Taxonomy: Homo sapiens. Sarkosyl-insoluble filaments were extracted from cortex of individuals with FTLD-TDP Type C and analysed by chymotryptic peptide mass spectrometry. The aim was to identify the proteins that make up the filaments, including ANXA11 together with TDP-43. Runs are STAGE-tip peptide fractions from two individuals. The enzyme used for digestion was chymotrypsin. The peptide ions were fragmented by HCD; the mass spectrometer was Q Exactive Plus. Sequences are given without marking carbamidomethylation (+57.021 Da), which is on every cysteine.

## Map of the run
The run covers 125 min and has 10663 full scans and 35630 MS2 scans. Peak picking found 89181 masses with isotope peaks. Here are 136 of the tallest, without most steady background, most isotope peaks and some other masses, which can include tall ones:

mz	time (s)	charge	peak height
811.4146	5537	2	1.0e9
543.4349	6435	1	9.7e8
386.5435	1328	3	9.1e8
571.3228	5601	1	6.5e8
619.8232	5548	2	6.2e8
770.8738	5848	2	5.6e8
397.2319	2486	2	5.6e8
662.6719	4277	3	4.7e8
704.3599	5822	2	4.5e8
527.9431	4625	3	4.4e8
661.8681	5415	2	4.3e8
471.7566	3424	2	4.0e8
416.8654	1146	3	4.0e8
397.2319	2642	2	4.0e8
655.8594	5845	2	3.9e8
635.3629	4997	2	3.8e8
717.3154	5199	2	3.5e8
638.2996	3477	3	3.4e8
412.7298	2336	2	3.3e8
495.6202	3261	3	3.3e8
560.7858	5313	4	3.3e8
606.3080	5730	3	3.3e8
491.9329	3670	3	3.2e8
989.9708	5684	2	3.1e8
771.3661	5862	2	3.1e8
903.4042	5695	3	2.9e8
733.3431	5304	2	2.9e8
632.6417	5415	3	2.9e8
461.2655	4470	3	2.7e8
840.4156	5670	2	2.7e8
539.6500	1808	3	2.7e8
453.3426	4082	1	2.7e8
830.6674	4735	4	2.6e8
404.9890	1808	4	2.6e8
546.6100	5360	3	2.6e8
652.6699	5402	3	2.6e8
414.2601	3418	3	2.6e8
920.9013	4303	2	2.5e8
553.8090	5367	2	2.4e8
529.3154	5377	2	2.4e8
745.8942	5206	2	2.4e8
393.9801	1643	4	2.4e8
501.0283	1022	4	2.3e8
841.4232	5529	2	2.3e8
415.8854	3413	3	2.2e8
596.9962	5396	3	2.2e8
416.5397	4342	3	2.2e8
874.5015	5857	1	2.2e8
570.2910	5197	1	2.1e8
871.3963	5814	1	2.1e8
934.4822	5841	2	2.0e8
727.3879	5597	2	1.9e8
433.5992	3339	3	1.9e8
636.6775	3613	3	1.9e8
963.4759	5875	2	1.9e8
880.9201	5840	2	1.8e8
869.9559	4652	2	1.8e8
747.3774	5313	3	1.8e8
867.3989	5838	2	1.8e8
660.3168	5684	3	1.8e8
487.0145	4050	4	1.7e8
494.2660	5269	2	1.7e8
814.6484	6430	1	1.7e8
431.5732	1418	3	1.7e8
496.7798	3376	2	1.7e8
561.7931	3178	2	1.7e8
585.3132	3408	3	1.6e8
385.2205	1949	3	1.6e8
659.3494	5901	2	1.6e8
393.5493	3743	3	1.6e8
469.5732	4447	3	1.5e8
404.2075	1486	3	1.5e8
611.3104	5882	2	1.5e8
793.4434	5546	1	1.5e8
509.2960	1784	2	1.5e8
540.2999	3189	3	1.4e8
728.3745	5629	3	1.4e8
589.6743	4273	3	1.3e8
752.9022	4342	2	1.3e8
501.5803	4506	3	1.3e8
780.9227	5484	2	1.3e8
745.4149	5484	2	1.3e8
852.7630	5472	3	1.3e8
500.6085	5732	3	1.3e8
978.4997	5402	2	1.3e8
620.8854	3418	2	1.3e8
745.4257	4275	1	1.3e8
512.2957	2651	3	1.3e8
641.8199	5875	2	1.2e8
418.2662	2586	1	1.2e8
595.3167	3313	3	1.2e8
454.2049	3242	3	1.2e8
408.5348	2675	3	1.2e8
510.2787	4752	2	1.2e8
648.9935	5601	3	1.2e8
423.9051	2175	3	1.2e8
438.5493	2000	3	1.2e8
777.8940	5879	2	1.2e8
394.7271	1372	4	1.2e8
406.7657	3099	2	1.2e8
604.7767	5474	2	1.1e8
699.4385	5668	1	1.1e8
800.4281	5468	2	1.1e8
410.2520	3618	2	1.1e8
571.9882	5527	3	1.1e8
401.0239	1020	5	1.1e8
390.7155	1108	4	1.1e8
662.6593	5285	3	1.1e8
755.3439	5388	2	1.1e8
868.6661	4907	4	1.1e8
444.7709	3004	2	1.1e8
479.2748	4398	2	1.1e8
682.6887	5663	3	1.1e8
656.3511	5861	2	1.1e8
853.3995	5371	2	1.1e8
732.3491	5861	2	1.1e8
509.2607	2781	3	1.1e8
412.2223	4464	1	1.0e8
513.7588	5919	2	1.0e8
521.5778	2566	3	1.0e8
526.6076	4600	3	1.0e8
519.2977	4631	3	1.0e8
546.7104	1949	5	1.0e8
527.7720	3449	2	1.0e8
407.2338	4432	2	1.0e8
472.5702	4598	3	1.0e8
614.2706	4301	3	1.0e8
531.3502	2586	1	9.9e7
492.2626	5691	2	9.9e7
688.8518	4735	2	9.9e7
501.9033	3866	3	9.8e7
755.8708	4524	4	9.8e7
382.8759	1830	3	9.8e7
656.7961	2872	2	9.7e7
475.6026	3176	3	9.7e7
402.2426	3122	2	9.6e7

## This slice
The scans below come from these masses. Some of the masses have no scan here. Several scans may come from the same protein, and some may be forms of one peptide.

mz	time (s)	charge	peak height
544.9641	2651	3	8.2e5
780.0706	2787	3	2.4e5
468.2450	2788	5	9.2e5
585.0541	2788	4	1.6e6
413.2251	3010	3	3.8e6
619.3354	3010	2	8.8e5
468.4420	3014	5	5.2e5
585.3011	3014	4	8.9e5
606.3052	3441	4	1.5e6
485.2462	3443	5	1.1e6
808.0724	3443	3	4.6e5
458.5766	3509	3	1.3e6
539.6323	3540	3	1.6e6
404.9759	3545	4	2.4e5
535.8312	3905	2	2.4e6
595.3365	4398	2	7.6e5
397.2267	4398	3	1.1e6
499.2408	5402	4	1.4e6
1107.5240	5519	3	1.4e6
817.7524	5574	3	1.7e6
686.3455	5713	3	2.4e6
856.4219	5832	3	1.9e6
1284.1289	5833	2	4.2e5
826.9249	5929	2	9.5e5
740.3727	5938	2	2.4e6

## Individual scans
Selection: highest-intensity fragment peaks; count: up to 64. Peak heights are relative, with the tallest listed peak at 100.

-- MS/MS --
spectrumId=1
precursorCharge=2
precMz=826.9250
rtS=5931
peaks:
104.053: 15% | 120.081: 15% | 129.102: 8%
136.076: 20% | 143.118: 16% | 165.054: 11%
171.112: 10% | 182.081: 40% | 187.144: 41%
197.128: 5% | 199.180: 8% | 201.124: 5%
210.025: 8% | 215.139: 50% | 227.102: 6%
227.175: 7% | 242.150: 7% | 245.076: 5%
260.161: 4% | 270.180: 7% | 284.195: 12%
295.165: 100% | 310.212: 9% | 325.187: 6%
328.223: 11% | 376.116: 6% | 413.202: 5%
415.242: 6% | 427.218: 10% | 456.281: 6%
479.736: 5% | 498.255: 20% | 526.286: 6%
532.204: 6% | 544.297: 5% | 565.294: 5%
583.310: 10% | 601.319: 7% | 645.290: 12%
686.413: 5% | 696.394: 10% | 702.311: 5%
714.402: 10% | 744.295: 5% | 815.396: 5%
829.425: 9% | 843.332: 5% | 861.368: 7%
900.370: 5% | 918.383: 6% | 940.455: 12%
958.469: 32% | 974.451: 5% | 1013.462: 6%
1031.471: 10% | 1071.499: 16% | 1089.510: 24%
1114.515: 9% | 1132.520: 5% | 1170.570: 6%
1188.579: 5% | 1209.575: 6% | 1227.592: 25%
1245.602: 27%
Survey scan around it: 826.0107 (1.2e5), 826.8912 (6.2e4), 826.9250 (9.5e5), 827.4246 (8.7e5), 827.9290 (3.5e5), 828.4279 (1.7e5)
Identified fragments: {"y1 +Y": 182.081, "y2 +I": 295.165, "b2 +TL": 215.139, "b3 +L": 328.223, "b5 +SE": 544.297, "b6 +G": 601.319, "b7 +I": 714.402, "b8 +D": 829.425, "b9 +E": 958.469, "b10 +M": 1089.510, "b11 +V": 1188.579, "b12 +G": 1245.602, "b2-18": 197.128, "b3-18": 310.212, "b5-18": 526.286, "b6-18": 583.310, "b7-18": 696.394, "b9-18": 940.455, "b10-18": 1071.499, "b11-18": 1170.570, "b12-18": 1227.592, "a2": 187.144, "int(GI-28)": 143.118, "int(GI)": 171.112, "int(LL-28)": 199.180, "int(LS)": 201.124, "int(LL)": 227.175, "int(DE)": 245.076, "int(VGI)": 270.180, "int(GII)": 284.195, "int(DEM)": 376.116, "M immonium": 104.053, "Y immonium": 136.076}
Proposed peptide: TLLSEGIDEMVGIIY [0.99]
Protein: U5 small nuclear ribonucleoprotein 200 kDa helicase (SNRNP200, O75643)

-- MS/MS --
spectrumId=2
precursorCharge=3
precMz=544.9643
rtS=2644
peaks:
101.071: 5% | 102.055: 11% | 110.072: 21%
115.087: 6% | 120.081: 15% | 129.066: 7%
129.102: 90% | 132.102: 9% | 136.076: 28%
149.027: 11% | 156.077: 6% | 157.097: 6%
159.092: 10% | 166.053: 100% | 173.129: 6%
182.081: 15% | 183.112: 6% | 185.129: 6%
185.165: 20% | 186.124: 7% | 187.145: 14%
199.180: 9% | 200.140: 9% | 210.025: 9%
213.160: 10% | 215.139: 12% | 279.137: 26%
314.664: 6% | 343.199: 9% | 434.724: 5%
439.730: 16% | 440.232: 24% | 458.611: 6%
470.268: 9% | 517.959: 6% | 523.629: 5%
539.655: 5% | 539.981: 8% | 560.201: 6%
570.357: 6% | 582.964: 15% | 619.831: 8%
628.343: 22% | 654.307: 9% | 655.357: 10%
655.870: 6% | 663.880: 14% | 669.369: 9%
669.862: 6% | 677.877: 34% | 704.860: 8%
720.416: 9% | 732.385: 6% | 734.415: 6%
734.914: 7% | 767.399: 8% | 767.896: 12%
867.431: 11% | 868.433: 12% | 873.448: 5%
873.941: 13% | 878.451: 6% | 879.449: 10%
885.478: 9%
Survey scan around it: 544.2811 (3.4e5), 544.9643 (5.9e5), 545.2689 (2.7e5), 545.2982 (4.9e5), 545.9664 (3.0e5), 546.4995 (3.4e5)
Identified fragments: {"y1 +M[Oxidation]": 166.053, "y2 +I": 279.137, "b2 +KA": 200.140, "b5 +KEL": 570.357, "b7 +WE": 885.478, "b11(2+)": 628.343, "b12(2+) +V": 677.877, "b13(2+) +I": 734.415, "y2-64": 215.139, "b2-17": 183.112, "b7-17(2+)": 434.724, "b11-17(2+)": 619.831, "b12-17(2+)": 669.369, "p-64(3+)": 523.629, "E immonium": 102.055, "W immonium": 159.092, "b13(2+) 13C": 734.914}
Proposed peptide: KAKELWEKNGAVIM[Oxidation] [0.90]
Protein: Peroxiredoxin-like 2A (PRXL2A, Q9BRX8)

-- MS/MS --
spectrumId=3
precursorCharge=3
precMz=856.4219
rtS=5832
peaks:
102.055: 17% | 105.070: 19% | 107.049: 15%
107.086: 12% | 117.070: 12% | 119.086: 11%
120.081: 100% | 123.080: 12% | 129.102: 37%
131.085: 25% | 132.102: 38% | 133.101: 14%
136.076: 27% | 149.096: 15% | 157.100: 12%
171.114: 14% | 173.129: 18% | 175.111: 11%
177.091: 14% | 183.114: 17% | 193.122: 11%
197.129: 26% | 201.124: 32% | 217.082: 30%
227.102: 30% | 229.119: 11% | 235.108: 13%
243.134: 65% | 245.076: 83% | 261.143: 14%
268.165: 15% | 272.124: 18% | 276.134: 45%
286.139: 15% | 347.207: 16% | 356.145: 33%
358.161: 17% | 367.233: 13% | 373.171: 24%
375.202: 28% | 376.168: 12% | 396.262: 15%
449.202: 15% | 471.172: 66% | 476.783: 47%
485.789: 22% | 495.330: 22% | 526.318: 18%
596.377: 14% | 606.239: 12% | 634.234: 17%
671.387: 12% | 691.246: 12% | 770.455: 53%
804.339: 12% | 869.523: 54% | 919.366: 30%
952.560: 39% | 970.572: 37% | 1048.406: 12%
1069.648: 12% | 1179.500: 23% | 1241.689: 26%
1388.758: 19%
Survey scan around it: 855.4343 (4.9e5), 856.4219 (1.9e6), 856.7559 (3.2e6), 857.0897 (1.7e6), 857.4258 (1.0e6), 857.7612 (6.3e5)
Identified fragments: {"y1 +I": 132.102, "y2 +E": 261.143, "y3 +D": 376.168, "y10": 1179.500, "b3 +GAF": 276.134, "b4 +V": 375.202, "b7 +KPA": 671.387, "b8 +V": 770.455, "b9 +V": 869.523, "b10 +T": 970.572, "b10(2+)": 485.789, "b11 +V": 1069.648, "b13 +GD": 1241.689, "b14 +F": 1388.758, "y2-18": 243.134, "y3-18": 358.161, "b10-18": 952.560, "b10-18(2+)": 476.783, "b11-18(2+)": 526.318, "a4": 347.207, "int(AV)": 171.114, "int(VT-28)": 173.129, "int(VT-18)": 183.114, "int(VT)": 201.124, "int(ED-28)": 217.082, "int(PE)": 227.102, "int(LD)": 229.119, "int(ED)": 245.076, "int(PAV)": 268.165, "int(VGD)": 272.124, "int(GLD)": 286.139, "int(PEE)": 356.145, "int(PAVV)": 367.233, "int(TVGD)": 373.171, "int(VKPA)": 396.262, "int(DYGL)": 449.202, "int(PEED)": 471.172, "int(PEEDY)": 634.234, "E immonium": 102.055, "F immonium": 120.081, "Y immonium": 136.076}
Proposed peptide: GAFVKPAVVTVGDFPEEDYGLDEI [0.99]
Protein: Tubulin-folding cofactor B (TBCB, Q99426)

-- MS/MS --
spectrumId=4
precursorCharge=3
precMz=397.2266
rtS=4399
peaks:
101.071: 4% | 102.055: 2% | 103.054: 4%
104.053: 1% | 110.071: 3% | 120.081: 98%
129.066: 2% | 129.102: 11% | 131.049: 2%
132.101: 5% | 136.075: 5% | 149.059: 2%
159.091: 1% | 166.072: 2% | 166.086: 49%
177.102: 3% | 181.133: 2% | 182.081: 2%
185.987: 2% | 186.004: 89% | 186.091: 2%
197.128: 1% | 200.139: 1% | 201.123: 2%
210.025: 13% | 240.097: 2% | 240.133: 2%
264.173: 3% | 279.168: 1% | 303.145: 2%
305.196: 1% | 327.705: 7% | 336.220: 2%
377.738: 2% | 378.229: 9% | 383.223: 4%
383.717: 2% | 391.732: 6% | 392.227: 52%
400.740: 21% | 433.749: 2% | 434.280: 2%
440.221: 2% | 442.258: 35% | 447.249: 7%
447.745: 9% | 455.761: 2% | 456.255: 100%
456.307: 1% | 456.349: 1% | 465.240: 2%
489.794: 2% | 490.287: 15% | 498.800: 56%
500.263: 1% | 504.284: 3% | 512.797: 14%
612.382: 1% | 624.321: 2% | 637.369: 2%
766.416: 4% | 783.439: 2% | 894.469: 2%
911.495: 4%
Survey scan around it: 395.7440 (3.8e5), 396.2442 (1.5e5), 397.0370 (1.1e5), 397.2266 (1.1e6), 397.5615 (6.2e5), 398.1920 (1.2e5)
Identified fragments: {"y1 +F": 166.086, "y2 +L": 279.168, "b5(2+)": 327.705, "b6 +E": 783.439, "b6(2+)": 392.227, "b7 +Q": 911.495, "b7(2+)": 456.255, "b8(2+) +L": 512.797, "b5-17": 637.369, "b6-17": 766.416, "b6-18(2+)": 383.223, "b6-17(2+)": 383.717, "b7-17": 894.469, "b7-18(2+)": 447.249, "b7-17(2+)": 447.745, "b8-17(2+)": 504.284, "a1": 102.055, "Q immonium": 101.071, "F immonium": 120.081}
Proposed peptide: ERRLVEQLF [0.99]
Protein: U5 small nuclear ribonucleoprotein 200 kDa helicase (SNRNP200, O75643)

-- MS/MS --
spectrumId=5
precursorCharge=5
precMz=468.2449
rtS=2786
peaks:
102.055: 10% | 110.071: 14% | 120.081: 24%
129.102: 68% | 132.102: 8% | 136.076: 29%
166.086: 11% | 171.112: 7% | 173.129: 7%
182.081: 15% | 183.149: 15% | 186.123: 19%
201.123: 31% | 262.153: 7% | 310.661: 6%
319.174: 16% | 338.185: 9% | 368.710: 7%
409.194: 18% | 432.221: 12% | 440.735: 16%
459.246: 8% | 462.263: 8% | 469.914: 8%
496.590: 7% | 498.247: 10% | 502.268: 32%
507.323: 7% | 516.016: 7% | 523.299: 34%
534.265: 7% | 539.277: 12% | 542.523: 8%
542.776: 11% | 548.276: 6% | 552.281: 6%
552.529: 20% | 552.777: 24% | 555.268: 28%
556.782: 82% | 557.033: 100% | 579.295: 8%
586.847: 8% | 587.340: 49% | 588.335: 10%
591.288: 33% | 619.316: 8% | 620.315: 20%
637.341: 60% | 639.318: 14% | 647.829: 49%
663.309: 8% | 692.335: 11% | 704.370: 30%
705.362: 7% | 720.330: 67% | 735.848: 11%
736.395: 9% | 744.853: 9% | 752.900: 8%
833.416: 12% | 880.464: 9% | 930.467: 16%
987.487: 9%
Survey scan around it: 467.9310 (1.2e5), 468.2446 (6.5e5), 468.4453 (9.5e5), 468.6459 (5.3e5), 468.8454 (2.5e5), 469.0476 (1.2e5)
Identified fragments: {"y1 +Y": 182.081, "y2 +R": 338.185, "y4 +GK": 523.299, "y4(2+)": 262.153, "y5 +N": 637.341, "y5(2+)": 319.174, "y6(2+) +V": 368.710, "y8 +GS": 880.464, "y8(2+)": 440.735, "y9(2+) +D": 498.247, "y10(2+) +N": 555.268, "y11(2+) +K": 619.316, "y12(2+) +G": 647.829, "y12(3+)": 432.221, "y13(3+) +L": 469.914, "y14(2+) +P": 752.900, "y14(3+)": 502.268, "b2 +IG": 171.112, "b6": 704.370, "b7 +E": 833.416, "b8 +P": 930.467, "y5-17": 620.315, "y5-17(2+)": 310.661, "y12-17(2+)": 639.318, "int(VRYD)": 534.265, "E immonium": 102.055, "Y immonium": 136.076}
Proposed peptide: IGVRYDEPLGKNDGSVNGKRY [0.99]
Protein: Tubulin-folding cofactor B (TBCB, Q99426)

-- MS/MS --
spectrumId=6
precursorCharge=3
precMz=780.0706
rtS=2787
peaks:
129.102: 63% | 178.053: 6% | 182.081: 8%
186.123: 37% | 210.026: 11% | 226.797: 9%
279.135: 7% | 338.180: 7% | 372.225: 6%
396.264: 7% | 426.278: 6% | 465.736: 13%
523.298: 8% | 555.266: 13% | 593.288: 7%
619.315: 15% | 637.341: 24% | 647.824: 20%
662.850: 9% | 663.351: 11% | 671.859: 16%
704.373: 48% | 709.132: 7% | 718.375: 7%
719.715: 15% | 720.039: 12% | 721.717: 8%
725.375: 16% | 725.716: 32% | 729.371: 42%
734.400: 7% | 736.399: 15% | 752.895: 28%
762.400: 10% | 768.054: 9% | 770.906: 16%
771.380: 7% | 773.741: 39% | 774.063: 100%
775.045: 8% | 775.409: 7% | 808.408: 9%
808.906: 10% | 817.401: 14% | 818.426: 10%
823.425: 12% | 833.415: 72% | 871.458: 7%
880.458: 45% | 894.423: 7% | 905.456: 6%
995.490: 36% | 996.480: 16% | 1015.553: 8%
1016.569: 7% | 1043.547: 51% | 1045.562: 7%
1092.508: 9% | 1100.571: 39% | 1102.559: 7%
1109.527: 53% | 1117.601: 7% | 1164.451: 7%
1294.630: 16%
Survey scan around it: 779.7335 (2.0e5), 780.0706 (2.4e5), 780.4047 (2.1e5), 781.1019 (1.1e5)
Identified fragments: {"y1 +Y": 182.081, "y2 +R": 338.180, "y4 +GK": 523.298, "y5 +N": 637.341, "y6 +V": 736.399, "y8 +GS": 880.458, "y9 +D": 995.490, "y10 +N": 1109.527, "y10(2+)": 555.266, "y11(2+) +K": 619.315, "y12 +G": 1294.630, "y12(2+)": 647.824, "y14(2+) +PL": 752.895, "b4": 426.278, "b6 +YD": 704.373, "b7 +E": 833.415, "b8(2+) +P": 465.736, "b9 +L": 1043.547, "b10 +G": 1100.571, "b12(2+) +KN": 671.859, "b13(2+) +D": 729.371, "y10-17": 1092.508, "y15-18(2+)": 808.408, "y15-17(2+)": 808.906, "b12-18(2+)": 662.850, "b12-17(2+)": 663.351, "a9": 1015.553, "p-18(3+)": 773.741, "p-17(3+)": 774.063, "int(GK)": 186.123}
Proposed peptide: IGVRYDEPLGKNDGSVNGKRY selected as M+1 [0.99]
Protein: Tubulin-folding cofactor B (TBCB, Q99426)

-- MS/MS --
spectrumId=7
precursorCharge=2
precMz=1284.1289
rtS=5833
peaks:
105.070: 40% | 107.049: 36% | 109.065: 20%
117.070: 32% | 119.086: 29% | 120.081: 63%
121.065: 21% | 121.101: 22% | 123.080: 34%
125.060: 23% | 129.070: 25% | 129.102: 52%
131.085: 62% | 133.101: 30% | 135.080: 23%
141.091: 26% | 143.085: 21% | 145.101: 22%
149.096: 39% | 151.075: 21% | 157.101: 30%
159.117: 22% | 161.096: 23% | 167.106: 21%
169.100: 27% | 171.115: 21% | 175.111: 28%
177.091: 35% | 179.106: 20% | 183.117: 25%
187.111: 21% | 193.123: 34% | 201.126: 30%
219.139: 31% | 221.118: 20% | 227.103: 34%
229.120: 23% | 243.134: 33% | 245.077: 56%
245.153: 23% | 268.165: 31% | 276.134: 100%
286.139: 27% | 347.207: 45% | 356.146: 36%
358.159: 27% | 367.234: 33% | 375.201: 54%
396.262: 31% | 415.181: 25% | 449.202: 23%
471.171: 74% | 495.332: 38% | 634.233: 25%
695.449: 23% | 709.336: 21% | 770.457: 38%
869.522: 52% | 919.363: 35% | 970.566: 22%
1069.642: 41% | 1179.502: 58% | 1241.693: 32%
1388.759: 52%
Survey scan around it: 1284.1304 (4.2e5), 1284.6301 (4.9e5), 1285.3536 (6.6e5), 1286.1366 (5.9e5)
The same neutral mass as scan 3, at another charge and at about the same time. Shared peaks include that scan's b4, b8, b9, b10, b11, b13, b14 and y10.
Identified fragments: {"y6": 709.336, "y10": 1179.502, "b3 +GAF": 276.134, "b4 +V": 375.201, "b8": 770.457, "b9 +V": 869.522, "b10 +T": 970.566, "b11 +V": 1069.642, "b13 +GD": 1241.693, "b14 +F": 1388.759, "y2-18": 243.134, "y3-18": 358.159, "a4": 347.207, "int(PAV)": 268.165, "int(GLD)": 286.139, "int(PEE)": 356.146, "int(PAVV)": 367.234, "int(VKPA)": 396.262, "int(GLDE)": 415.181, "int(DYGL)": 449.202, "int(PEED)": 471.171, "int(PEEDY)": 634.233, "F immonium": 120.081}
Proposed peptide: GAFVKPAVVTVGDFPEEDYGLDEI [0.90]
Protein: Tubulin-folding cofactor B (TBCB, Q99426)

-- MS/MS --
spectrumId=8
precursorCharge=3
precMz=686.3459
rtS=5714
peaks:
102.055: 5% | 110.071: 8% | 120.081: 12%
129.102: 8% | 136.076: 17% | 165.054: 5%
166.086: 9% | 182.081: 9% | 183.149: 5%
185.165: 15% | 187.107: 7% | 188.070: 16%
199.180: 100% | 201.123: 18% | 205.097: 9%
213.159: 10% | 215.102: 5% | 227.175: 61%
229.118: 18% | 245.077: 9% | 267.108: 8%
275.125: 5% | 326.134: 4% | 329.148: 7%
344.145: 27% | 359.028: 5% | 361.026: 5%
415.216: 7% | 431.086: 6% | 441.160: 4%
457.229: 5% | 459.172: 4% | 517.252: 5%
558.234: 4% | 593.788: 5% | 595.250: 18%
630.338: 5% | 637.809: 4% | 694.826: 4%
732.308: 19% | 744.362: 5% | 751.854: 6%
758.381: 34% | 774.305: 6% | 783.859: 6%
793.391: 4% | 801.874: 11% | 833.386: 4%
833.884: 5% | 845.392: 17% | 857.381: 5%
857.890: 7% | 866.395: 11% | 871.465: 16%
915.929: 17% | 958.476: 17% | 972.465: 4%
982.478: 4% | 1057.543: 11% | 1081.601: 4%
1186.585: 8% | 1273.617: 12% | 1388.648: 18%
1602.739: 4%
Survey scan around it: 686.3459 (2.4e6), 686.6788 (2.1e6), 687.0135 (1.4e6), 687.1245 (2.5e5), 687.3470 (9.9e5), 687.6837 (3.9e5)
Identified fragments: {"y1 +F": 166.086, "y2 +Y": 329.148, "y4 +HE": 595.250, "y5 +H": 732.308, "y6 +L": 845.392, "y7 +I": 958.476, "y8 +V": 1057.543, "y9 +E": 1186.585, "y10 +S": 1273.617, "y11 +D": 1388.648, "y11(2+)": 694.826, "y12(2+) +V": 744.362, "y13 +D": 1602.739, "y13(2+)": 801.874, "y14(2+) +E": 866.395, "y15(2+) +V": 915.929, "y16(2+) +L": 972.465, "b2 +IL": 227.175, "y14-18(2+)": 857.381, "b9-18": 982.478, "a2": 199.180, "int(LV-28)": 185.165, "int(DV-28)": 187.107, "int(VE-28)": 201.123, "int(LV)": 213.159, "int(DV)": 215.102, "int(VE)": 229.118, "int(ED)": 245.077, "int(HE)": 267.108, "int(HH)": 275.125, "int(VED-18)": 326.134, "int(VED)": 344.145, "int(LVED)": 457.229, "int(EDVD)": 459.172, "int(LHHE)": 517.252, "E immonium": 102.055, "H immonium": 110.071, "F immonium": 120.081, "Y immonium": 136.076, "y14-18(2+) 13C": 857.890}
Proposed peptide: ILVEDVDSEVILHHEYF [0.99]
Protein: U5 small nuclear ribonucleoprotein 200 kDa helicase (SNRNP200, O75643)

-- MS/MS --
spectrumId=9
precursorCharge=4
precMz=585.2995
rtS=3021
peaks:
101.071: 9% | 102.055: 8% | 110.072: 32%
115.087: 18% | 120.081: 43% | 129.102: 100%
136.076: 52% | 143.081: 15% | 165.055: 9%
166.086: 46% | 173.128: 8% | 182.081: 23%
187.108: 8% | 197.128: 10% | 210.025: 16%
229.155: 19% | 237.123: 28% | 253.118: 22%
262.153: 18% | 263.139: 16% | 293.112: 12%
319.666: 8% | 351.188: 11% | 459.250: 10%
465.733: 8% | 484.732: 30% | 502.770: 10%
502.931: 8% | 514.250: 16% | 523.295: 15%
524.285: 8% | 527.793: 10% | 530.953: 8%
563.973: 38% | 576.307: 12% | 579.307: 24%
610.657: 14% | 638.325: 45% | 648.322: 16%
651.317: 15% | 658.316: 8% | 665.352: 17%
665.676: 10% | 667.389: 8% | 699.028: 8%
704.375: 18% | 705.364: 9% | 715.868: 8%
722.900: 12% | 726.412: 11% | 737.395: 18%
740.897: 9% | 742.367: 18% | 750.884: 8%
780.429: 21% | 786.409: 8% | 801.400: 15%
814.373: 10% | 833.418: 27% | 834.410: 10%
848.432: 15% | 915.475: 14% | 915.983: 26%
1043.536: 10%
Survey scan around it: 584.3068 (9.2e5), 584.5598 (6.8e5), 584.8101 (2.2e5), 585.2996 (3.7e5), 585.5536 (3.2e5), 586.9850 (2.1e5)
Against scan 5, the neutral mass is about 0.98 Da heavier. Shared peaks include that scan's b6, b7, y1, y4 and y4(2+). Moved by the same mass, divided by the ion's charge: scan 5's y5 to 638.325, y5(2+) to 319.666, y12(2+) to 648.322.
Identified fragments: {"y1 +Y": 182.081, "y4 +GKR": 523.295, "y4(2+)": 262.153, "y5 +N[Deamidated]": 638.325, "y5(2+)": 319.666, "y6 +V": 737.395, "y12(2+)": 648.322, "y20(3+)": 742.367, "b6": 704.375, "b7 +E": 833.418, "b8(2+) +P": 465.733, "b9 +L": 1043.536, "b15(2+)": 801.400, "E immonium": 102.055, "Y immonium": 136.076}
Proposed peptide: IGVRYDEPLGKNDGSVN[Deamidated]GKRY [0.85]
Protein: Tubulin-folding cofactor B (TBCB, Q99426)

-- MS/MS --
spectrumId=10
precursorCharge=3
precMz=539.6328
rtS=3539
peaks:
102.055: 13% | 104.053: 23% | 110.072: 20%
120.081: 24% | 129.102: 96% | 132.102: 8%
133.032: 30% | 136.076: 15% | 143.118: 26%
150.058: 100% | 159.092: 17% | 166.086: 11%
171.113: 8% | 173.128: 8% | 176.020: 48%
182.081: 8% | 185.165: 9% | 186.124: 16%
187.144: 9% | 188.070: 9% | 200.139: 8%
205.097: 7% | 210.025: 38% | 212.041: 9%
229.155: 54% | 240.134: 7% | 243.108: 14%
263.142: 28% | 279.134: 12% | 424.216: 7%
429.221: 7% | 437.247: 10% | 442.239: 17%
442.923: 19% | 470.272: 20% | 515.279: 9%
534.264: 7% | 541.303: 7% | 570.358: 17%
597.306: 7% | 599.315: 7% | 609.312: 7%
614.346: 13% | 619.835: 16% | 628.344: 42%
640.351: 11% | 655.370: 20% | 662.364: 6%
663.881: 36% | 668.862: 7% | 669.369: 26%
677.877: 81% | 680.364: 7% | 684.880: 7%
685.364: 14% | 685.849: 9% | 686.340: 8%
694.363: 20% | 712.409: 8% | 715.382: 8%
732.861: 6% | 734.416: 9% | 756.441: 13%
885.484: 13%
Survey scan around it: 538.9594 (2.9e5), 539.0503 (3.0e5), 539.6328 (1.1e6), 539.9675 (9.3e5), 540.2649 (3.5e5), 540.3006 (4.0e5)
Relative to scan 2, this peptide measures about 15.99 Da lighter. Shared peaks include scan 2's b2, b5, b7, b11(2+), b12(2+) and b13(2+). Shifted by that mass: scan 2's y1 to 150.058, y2 to 263.142.
Identified fragments: {"y1 +M": 150.058, "y2 +I": 263.142, "b2 +KA": 200.139, "b5 +KEL": 570.358, "b6 +W": 756.441, "b7 +E": 885.484, "b11(2+)": 628.344, "b12(2+) +V": 677.877, "b13(2+) +I": 734.416, "y7-17": 715.382, "b11-17(2+)": 619.835, "b12-17(2+)": 669.369, "int(NGA)": 243.108, "E immonium": 102.055, "M immonium": 104.053, "W immonium": 159.092}
Proposed peptide: KAKELWEKNGAVIM [0.99]
Protein: Peroxiredoxin-like 2A (PRXL2A, Q9BRX8)

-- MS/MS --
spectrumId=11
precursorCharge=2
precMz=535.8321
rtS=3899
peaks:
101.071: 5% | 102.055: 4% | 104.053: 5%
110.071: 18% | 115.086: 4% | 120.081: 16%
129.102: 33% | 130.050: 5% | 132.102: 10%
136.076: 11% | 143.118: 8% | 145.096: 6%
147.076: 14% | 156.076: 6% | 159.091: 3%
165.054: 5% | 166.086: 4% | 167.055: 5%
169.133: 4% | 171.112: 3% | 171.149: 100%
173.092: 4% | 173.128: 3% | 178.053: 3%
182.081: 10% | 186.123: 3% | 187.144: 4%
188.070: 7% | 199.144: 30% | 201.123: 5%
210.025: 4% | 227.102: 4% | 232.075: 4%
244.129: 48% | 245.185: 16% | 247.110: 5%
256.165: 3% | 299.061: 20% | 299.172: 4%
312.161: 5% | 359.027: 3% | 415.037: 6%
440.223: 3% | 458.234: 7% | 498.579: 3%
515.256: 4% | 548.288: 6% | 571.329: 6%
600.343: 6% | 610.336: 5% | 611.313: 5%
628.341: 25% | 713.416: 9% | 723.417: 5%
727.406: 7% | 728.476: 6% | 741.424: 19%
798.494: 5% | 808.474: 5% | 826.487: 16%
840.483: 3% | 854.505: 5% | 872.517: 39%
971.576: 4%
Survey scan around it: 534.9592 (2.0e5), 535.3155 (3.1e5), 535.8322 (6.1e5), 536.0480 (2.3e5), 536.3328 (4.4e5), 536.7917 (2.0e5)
Identified fragments: {"y1 +L": 132.102, "y2 +L": 245.185, "y9": 872.517, "b2 +VV": 199.144, "b3 +G": 256.165, "y9-18": 854.505, "a2": 171.149, "int(VGS)": 244.129, "int(QGI)": 299.172, "Q immonium": 101.071}
Proposed peptide: VVGSGKQGILL [0.99]
Protein: Peroxiredoxin-like 2A (PRXL2A, Q9BRX8)

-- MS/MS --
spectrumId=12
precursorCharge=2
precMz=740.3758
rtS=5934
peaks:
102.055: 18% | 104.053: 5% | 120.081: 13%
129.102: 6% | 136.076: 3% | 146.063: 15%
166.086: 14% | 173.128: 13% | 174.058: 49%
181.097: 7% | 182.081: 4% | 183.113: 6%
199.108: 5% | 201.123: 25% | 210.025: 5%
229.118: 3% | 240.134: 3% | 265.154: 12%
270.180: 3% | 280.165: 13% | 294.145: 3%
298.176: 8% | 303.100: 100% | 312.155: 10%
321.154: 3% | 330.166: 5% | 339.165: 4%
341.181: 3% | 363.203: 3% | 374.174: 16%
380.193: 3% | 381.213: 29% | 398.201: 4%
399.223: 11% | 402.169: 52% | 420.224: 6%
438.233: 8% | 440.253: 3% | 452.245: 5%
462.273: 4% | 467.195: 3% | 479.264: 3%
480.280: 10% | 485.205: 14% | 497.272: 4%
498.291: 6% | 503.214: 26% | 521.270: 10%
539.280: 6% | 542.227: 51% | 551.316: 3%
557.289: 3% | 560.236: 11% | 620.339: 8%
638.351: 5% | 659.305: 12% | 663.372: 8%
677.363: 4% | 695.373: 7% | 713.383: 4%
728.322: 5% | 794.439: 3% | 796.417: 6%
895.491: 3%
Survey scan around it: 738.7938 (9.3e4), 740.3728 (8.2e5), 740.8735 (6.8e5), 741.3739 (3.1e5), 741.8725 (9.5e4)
Identified fragments: {"y1 +F": 166.086, "y2 +V": 265.154, "y6": 663.372, "b1 +[Acetyl]-M": 174.058, "b2 +E": 303.100, "b3 +V": 402.169, "b4 +T": 503.214, "b5 +G": 560.236, "b6 +V": 659.305, "b4-18": 485.205, "b5-18": 542.227, "b7-18": 728.322, "a1": 146.063, "a3": 374.174, "int(VT-28)": 173.128, "int(PT-18)": 181.097, "int(VT-18)": 183.113, "int(PT)": 199.108, "int(VT)": 201.123, "int(EV)": 229.118, "int(PTV-18)": 280.165, "int(PTV)": 298.176, "int(EVT-18)": 312.155, "int(EVT)": 330.166, "int(PTVT)": 399.223, "int(PTVTV)": 498.291, "E immonium": 102.055, "M immonium": 104.053, "F immonium": 120.081}
Proposed peptide: [Acetyl]-MEVTGVSAPTVTVF [0.99]
Protein: Tubulin-folding cofactor B (TBCB, Q99426)

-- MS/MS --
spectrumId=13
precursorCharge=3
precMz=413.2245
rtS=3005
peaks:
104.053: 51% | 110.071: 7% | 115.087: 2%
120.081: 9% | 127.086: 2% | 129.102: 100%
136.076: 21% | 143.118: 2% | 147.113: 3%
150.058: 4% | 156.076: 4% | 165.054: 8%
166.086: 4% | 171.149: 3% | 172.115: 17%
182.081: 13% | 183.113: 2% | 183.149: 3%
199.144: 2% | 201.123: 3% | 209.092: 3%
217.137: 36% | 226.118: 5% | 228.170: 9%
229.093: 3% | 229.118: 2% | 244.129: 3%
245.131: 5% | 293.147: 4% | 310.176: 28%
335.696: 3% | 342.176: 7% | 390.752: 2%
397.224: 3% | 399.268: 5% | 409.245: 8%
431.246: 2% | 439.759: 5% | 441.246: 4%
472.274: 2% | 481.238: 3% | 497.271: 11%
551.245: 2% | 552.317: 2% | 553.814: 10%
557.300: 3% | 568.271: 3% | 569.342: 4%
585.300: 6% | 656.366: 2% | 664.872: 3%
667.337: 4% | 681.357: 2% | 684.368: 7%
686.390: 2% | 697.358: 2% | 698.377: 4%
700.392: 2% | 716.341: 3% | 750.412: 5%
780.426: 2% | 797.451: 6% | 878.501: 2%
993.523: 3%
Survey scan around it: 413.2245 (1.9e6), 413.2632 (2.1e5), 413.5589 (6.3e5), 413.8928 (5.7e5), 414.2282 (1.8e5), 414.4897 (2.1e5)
Identified fragments: {"y1 +Y": 182.081, "y2 +K": 310.176, "y3 +V": 409.245, "y6 +NNL": 750.412, "y7 +K": 878.501, "y7(2+)": 439.759, "y8 +D": 993.523, "y8(2+)": 497.271, "y9(2+) +L": 553.814, "b2 +ML": 245.131, "b6": 716.341, "y2-17": 293.147, "y7-17(2+)": 431.246, "a2": 217.137, "int(LD-28)": 201.123, "int(VK)": 228.170, "int(NN)": 229.093, "int(LD)": 229.118, "int(DK)": 244.129, "int(NNL)": 342.176, "int(NNLV)": 441.246, "M immonium": 104.053, "Y immonium": 136.076}
Proposed peptide: MLDKNNLVKY [0.99]
Protein: U5 small nuclear ribonucleoprotein 200 kDa helicase (SNRNP200, O75643)

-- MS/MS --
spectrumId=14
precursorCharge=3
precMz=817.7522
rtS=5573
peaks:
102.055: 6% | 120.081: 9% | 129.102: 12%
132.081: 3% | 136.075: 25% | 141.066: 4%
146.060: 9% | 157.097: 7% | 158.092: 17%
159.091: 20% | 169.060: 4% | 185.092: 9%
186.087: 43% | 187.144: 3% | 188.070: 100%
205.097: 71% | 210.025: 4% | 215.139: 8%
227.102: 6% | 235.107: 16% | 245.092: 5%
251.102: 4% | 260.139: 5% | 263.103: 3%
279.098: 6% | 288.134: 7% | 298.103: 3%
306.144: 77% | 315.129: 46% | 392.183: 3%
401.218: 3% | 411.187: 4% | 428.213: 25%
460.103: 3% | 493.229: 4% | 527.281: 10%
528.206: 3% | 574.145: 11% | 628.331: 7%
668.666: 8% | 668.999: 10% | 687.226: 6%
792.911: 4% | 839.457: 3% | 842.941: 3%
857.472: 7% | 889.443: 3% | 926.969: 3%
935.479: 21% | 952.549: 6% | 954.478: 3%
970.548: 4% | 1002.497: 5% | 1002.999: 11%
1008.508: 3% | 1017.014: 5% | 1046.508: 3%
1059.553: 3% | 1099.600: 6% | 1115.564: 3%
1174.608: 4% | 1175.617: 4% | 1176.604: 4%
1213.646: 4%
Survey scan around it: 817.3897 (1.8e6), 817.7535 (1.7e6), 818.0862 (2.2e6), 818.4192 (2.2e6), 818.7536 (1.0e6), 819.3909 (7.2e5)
Identified fragments: {"y1 +W": 205.097, "y2 +T": 306.144, "b2 +NA": 186.087, "b3 +E": 315.129, "b4 +I": 428.213, "b5 +V": 527.281, "b6 +T": 628.331, "b8 +KT": 857.472, "b9 +I": 970.548, "b10 +E": 1099.600, "b11 +N": 1213.646, "b14(2+) +KQD": 792.911, "b17(2+) +AVD": 935.479, "b18(2+) +Y": 1017.014, "y2-18": 288.134, "y3-18": 401.218, "y16-17(2+)": 954.478, "b2-17": 169.060, "b3-17": 298.103, "b4-17": 411.187, "b8-18": 839.457, "b9-18": 952.549, "b17-17(2+)": 926.969, "b20-17(2+)": 1115.564, "a2": 158.092, "int(TI-28)": 187.144, "int(TI)": 215.139, "int(DY-28)": 251.102, "int(DY)": 279.098, "int(DYL)": 392.183, "int(DYLT)": 493.229, "E immonium": 102.055, "Y immonium": 136.075, "W immonium": 159.091}
Proposed peptide: NAEIVTKTIENKQDAVDYLTW [0.99]
Protein: U5 small nuclear ribonucleoprotein 200 kDa helicase (SNRNP200, O75643)

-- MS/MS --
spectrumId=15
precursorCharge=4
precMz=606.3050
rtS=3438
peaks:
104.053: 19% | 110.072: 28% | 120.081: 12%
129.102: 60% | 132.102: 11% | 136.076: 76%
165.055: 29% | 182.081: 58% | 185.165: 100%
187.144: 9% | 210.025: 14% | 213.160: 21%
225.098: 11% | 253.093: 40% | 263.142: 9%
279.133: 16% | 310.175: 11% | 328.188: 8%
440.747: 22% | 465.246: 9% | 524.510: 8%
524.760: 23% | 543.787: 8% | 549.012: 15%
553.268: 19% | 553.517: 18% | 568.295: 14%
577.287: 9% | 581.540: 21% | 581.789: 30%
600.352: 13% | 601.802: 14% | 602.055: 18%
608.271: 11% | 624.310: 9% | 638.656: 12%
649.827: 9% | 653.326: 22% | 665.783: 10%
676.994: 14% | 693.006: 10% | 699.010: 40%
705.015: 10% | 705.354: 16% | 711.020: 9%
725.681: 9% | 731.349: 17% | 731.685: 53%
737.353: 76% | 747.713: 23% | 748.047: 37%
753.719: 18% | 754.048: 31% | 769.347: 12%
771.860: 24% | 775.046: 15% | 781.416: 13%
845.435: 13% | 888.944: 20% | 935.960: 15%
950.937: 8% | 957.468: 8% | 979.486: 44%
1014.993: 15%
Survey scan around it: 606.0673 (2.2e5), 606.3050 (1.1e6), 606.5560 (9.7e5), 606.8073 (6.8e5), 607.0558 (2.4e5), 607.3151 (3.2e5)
Identified fragments: {"y1 +Y": 182.081, "y2 +K": 310.175, "y6": 781.416, "y7(2+) +V": 440.747, "y12(2+)": 737.353, "y16(2+)": 935.960, "y16(3+)": 624.310, "y17(2+) +S": 979.486, "y17(3+)": 653.326, "y18(3+) +H": 699.010, "y18(4+)": 524.510, "y19(4+) +D": 553.268, "y20(3+) +I": 775.046, "y20(4+)": 581.540, "b2 +VI": 213.160, "b3 +D": 328.188, "b4 +H": 465.246, "b11(2+)": 568.295, "b12(2+) +Y": 649.827, "b14(2+) +ED": 771.860, "b19(3+)": 705.015, "b20(3+) +K": 747.713, "a2": 185.165, "p-18(4+)": 601.802, "p-17(4+)": 602.055, "int(HS)": 225.098, "int(DH)": 253.093, "H immonium": 110.072, "Y immonium": 136.076, "y19(4+) 13C": 553.517, "y20(4+) 13C": 581.789, "b19(3+) 13C": 705.354, "b20(3+) 13C": 748.047}
Proposed peptide: VIDHSGARLGEYEDVSRVEKY [0.99]
Protein: Tubulin-folding cofactor B (TBCB, Q99426)

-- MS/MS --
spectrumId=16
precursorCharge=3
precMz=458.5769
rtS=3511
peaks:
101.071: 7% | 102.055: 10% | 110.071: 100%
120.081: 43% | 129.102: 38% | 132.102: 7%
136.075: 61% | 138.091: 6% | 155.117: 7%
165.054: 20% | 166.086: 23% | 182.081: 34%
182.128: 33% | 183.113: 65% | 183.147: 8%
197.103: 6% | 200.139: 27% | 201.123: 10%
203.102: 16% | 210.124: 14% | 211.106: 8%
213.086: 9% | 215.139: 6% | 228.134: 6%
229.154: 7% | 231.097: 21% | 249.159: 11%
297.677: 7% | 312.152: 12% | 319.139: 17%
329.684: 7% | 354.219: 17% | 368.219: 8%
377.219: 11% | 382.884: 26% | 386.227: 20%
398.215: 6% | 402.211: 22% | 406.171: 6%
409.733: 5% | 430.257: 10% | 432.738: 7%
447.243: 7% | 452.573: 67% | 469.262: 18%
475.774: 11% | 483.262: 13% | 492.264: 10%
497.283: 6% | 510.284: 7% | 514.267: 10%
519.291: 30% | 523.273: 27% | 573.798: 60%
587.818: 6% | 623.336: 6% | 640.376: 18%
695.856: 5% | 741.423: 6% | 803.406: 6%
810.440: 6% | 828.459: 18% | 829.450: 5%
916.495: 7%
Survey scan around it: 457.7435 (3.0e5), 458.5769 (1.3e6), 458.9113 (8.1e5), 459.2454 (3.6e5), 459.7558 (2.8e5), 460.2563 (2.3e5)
Identified fragments: {"y1 +Y": 182.081, "y2 +H": 319.139, "y3 +S": 406.171, "y7(2+)": 402.211, "y8 +L": 916.495, "y9(2+) +E": 523.273, "y10(2+) +T": 573.798, "y11(2+) +V": 623.336, "b2 +QV": 228.134, "y9-18(2+)": 514.267, "b2-18": 210.124, "b2-17": 211.106, "b3-17": 312.152, "b9-18(2+)": 475.774, "b10-18(2+)": 519.291, "b11-18(2+)": 587.818, "a1": 101.071, "a2": 200.139, "p-18(3+)": 452.573, "int(VT-18)": 183.113, "int(VT)": 201.123, "int(TE-28)": 203.102, "int(TE-18)": 213.086, "int(TE)": 231.097, "E immonium": 102.055, "H immonium": 110.071, "Y immonium": 136.075}
Proposed peptide: QVTELGRIASHY [0.99]
Protein: U5 small nuclear ribonucleoprotein 200 kDa helicase (SNRNP200, O75643)

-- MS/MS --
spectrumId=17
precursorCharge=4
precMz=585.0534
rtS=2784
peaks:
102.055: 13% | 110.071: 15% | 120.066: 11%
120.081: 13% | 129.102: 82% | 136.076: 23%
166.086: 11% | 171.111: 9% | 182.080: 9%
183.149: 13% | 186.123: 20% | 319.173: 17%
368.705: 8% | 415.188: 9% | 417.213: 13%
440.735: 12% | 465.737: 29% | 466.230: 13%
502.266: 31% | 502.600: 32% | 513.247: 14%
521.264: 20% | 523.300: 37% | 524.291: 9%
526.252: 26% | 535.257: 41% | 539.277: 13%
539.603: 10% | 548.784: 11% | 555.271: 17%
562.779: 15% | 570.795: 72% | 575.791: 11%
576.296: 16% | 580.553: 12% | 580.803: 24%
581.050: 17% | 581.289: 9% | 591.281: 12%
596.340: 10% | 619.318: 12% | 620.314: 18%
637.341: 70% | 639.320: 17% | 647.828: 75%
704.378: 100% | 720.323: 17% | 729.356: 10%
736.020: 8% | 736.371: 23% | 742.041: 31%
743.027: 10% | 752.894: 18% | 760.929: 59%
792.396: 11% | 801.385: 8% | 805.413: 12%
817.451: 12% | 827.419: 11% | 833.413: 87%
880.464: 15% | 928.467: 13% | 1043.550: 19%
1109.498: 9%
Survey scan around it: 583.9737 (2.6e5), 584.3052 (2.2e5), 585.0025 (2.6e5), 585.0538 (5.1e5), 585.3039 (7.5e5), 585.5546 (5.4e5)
Same neutral mass as scan 5, at another charge and at about the same time. Shared peaks include that scan's y6(2+), y8, y8(2+), y10(2+), y11(2+), y12(2+), y14(2+) and y14(3+).
Identified fragments: {"y1 +Y": 182.080, "y4 +GKR": 523.300, "y5 +N": 637.341, "y5(2+)": 319.173, "y6(2+) +V": 368.705, "y8 +GS": 880.464, "y8(2+)": 440.735, "y10(2+) +ND": 555.271, "y11(2+) +K": 619.318, "y12(2+) +G": 647.828, "y14(2+) +PL": 752.894, "y14(3+)": 502.266, "y20(3+)": 742.041, "b2 +IG": 171.111, "b6": 704.378, "b7 +E": 833.413, "b7(2+)": 417.213, "b8(2+) +P": 465.737, "b9 +L": 1043.550, "y5-17": 620.314, "y12-17(2+)": 639.320, "b15-18(2+)": 792.396, "p-18(4+)": 580.553, "p-17(4+)": 580.803, "int(GK)": 186.123, "E immonium": 102.055, "Y immonium": 136.076, "y14(3+) 13C": 502.600, "p-17(4+) 13C": 581.050}
Proposed peptide: IGVRYDEPLGKNDGSVNGKRY [0.99]
Protein: Tubulin-folding cofactor B (TBCB, Q99426)

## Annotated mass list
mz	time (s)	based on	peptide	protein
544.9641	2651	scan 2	KAKELWEKNGAVIM[Oxidation]	PRXL2A
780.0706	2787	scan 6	IGVRYDEPLGKNDGSVNGKRY selected as M+1	TBCB
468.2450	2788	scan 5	IGVRYDEPLGKNDGSVNGKRY	TBCB
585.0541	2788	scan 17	IGVRYDEPLGKNDGSVNGKRY	TBCB
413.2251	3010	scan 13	MLDKNNLVKY	SNRNP200
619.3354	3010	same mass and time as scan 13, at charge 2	MLDKNNLVKY	SNRNP200
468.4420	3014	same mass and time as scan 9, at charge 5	IGVRYDEPLGKNDGSVN[Deamidated]GKRY	TBCB
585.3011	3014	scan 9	IGVRYDEPLGKNDGSVN[Deamidated]GKRY	TBCB
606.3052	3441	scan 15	VIDHSGARLGEYEDVSRVEKY	TBCB
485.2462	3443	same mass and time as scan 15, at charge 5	VIDHSGARLGEYEDVSRVEKY	TBCB
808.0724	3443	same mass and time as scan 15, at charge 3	VIDHSGARLGEYEDVSRVEKY	TBCB
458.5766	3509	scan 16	QVTELGRIASHY	SNRNP200
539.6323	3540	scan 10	KAKELWEKNGAVIM	PRXL2A
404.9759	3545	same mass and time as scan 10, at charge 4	KAKELWEKNGAVIM	PRXL2A
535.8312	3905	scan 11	VVGSGKQGILL	PRXL2A
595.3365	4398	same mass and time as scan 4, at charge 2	ERRLVEQLF	SNRNP200
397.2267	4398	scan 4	ERRLVEQLF	SNRNP200
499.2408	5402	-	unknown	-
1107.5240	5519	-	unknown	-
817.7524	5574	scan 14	NAEIVTKTIENKQDAVDYLTW	SNRNP200
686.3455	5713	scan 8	ILVEDVDSEVILHHEYF	SNRNP200
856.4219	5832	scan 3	GAFVKPAVVTVGDFPEEDYGLDEI	TBCB
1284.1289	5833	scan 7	GAFVKPAVVTVGDFPEEDYGLDEI	TBCB
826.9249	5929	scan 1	TLLSEGIDEMVGIIY	SNRNP200
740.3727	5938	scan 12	[Acetyl]-MEVTGVSAPTVTVF	TBCB

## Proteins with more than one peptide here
- Scans 1, 4, 8, 13, 14 and 16: 6 peptides of U5 small nuclear ribonucleoprotein 200 kDa helicase (SNRNP200, O75643). These scans cover residues 88-102, 963-972, 980-991, 1223-1239, 1628-1636 and 1737-1757 of its 2136 residues.
- Scans 2, 10 and 11: 2 peptides of Peroxiredoxin-like 2A (PRXL2A, Q9BRX8). These scans cover residues 65-78 and 186-196 of its 229 residues.
- Scans 3, 5, 6, 7, 9, 12, 15 and 17: 4 peptides of Tubulin-folding cofactor B (TBCB, Q99426). These scans cover residues 1-14, 87-107, 193-213 and 221-244 of its 244 residues.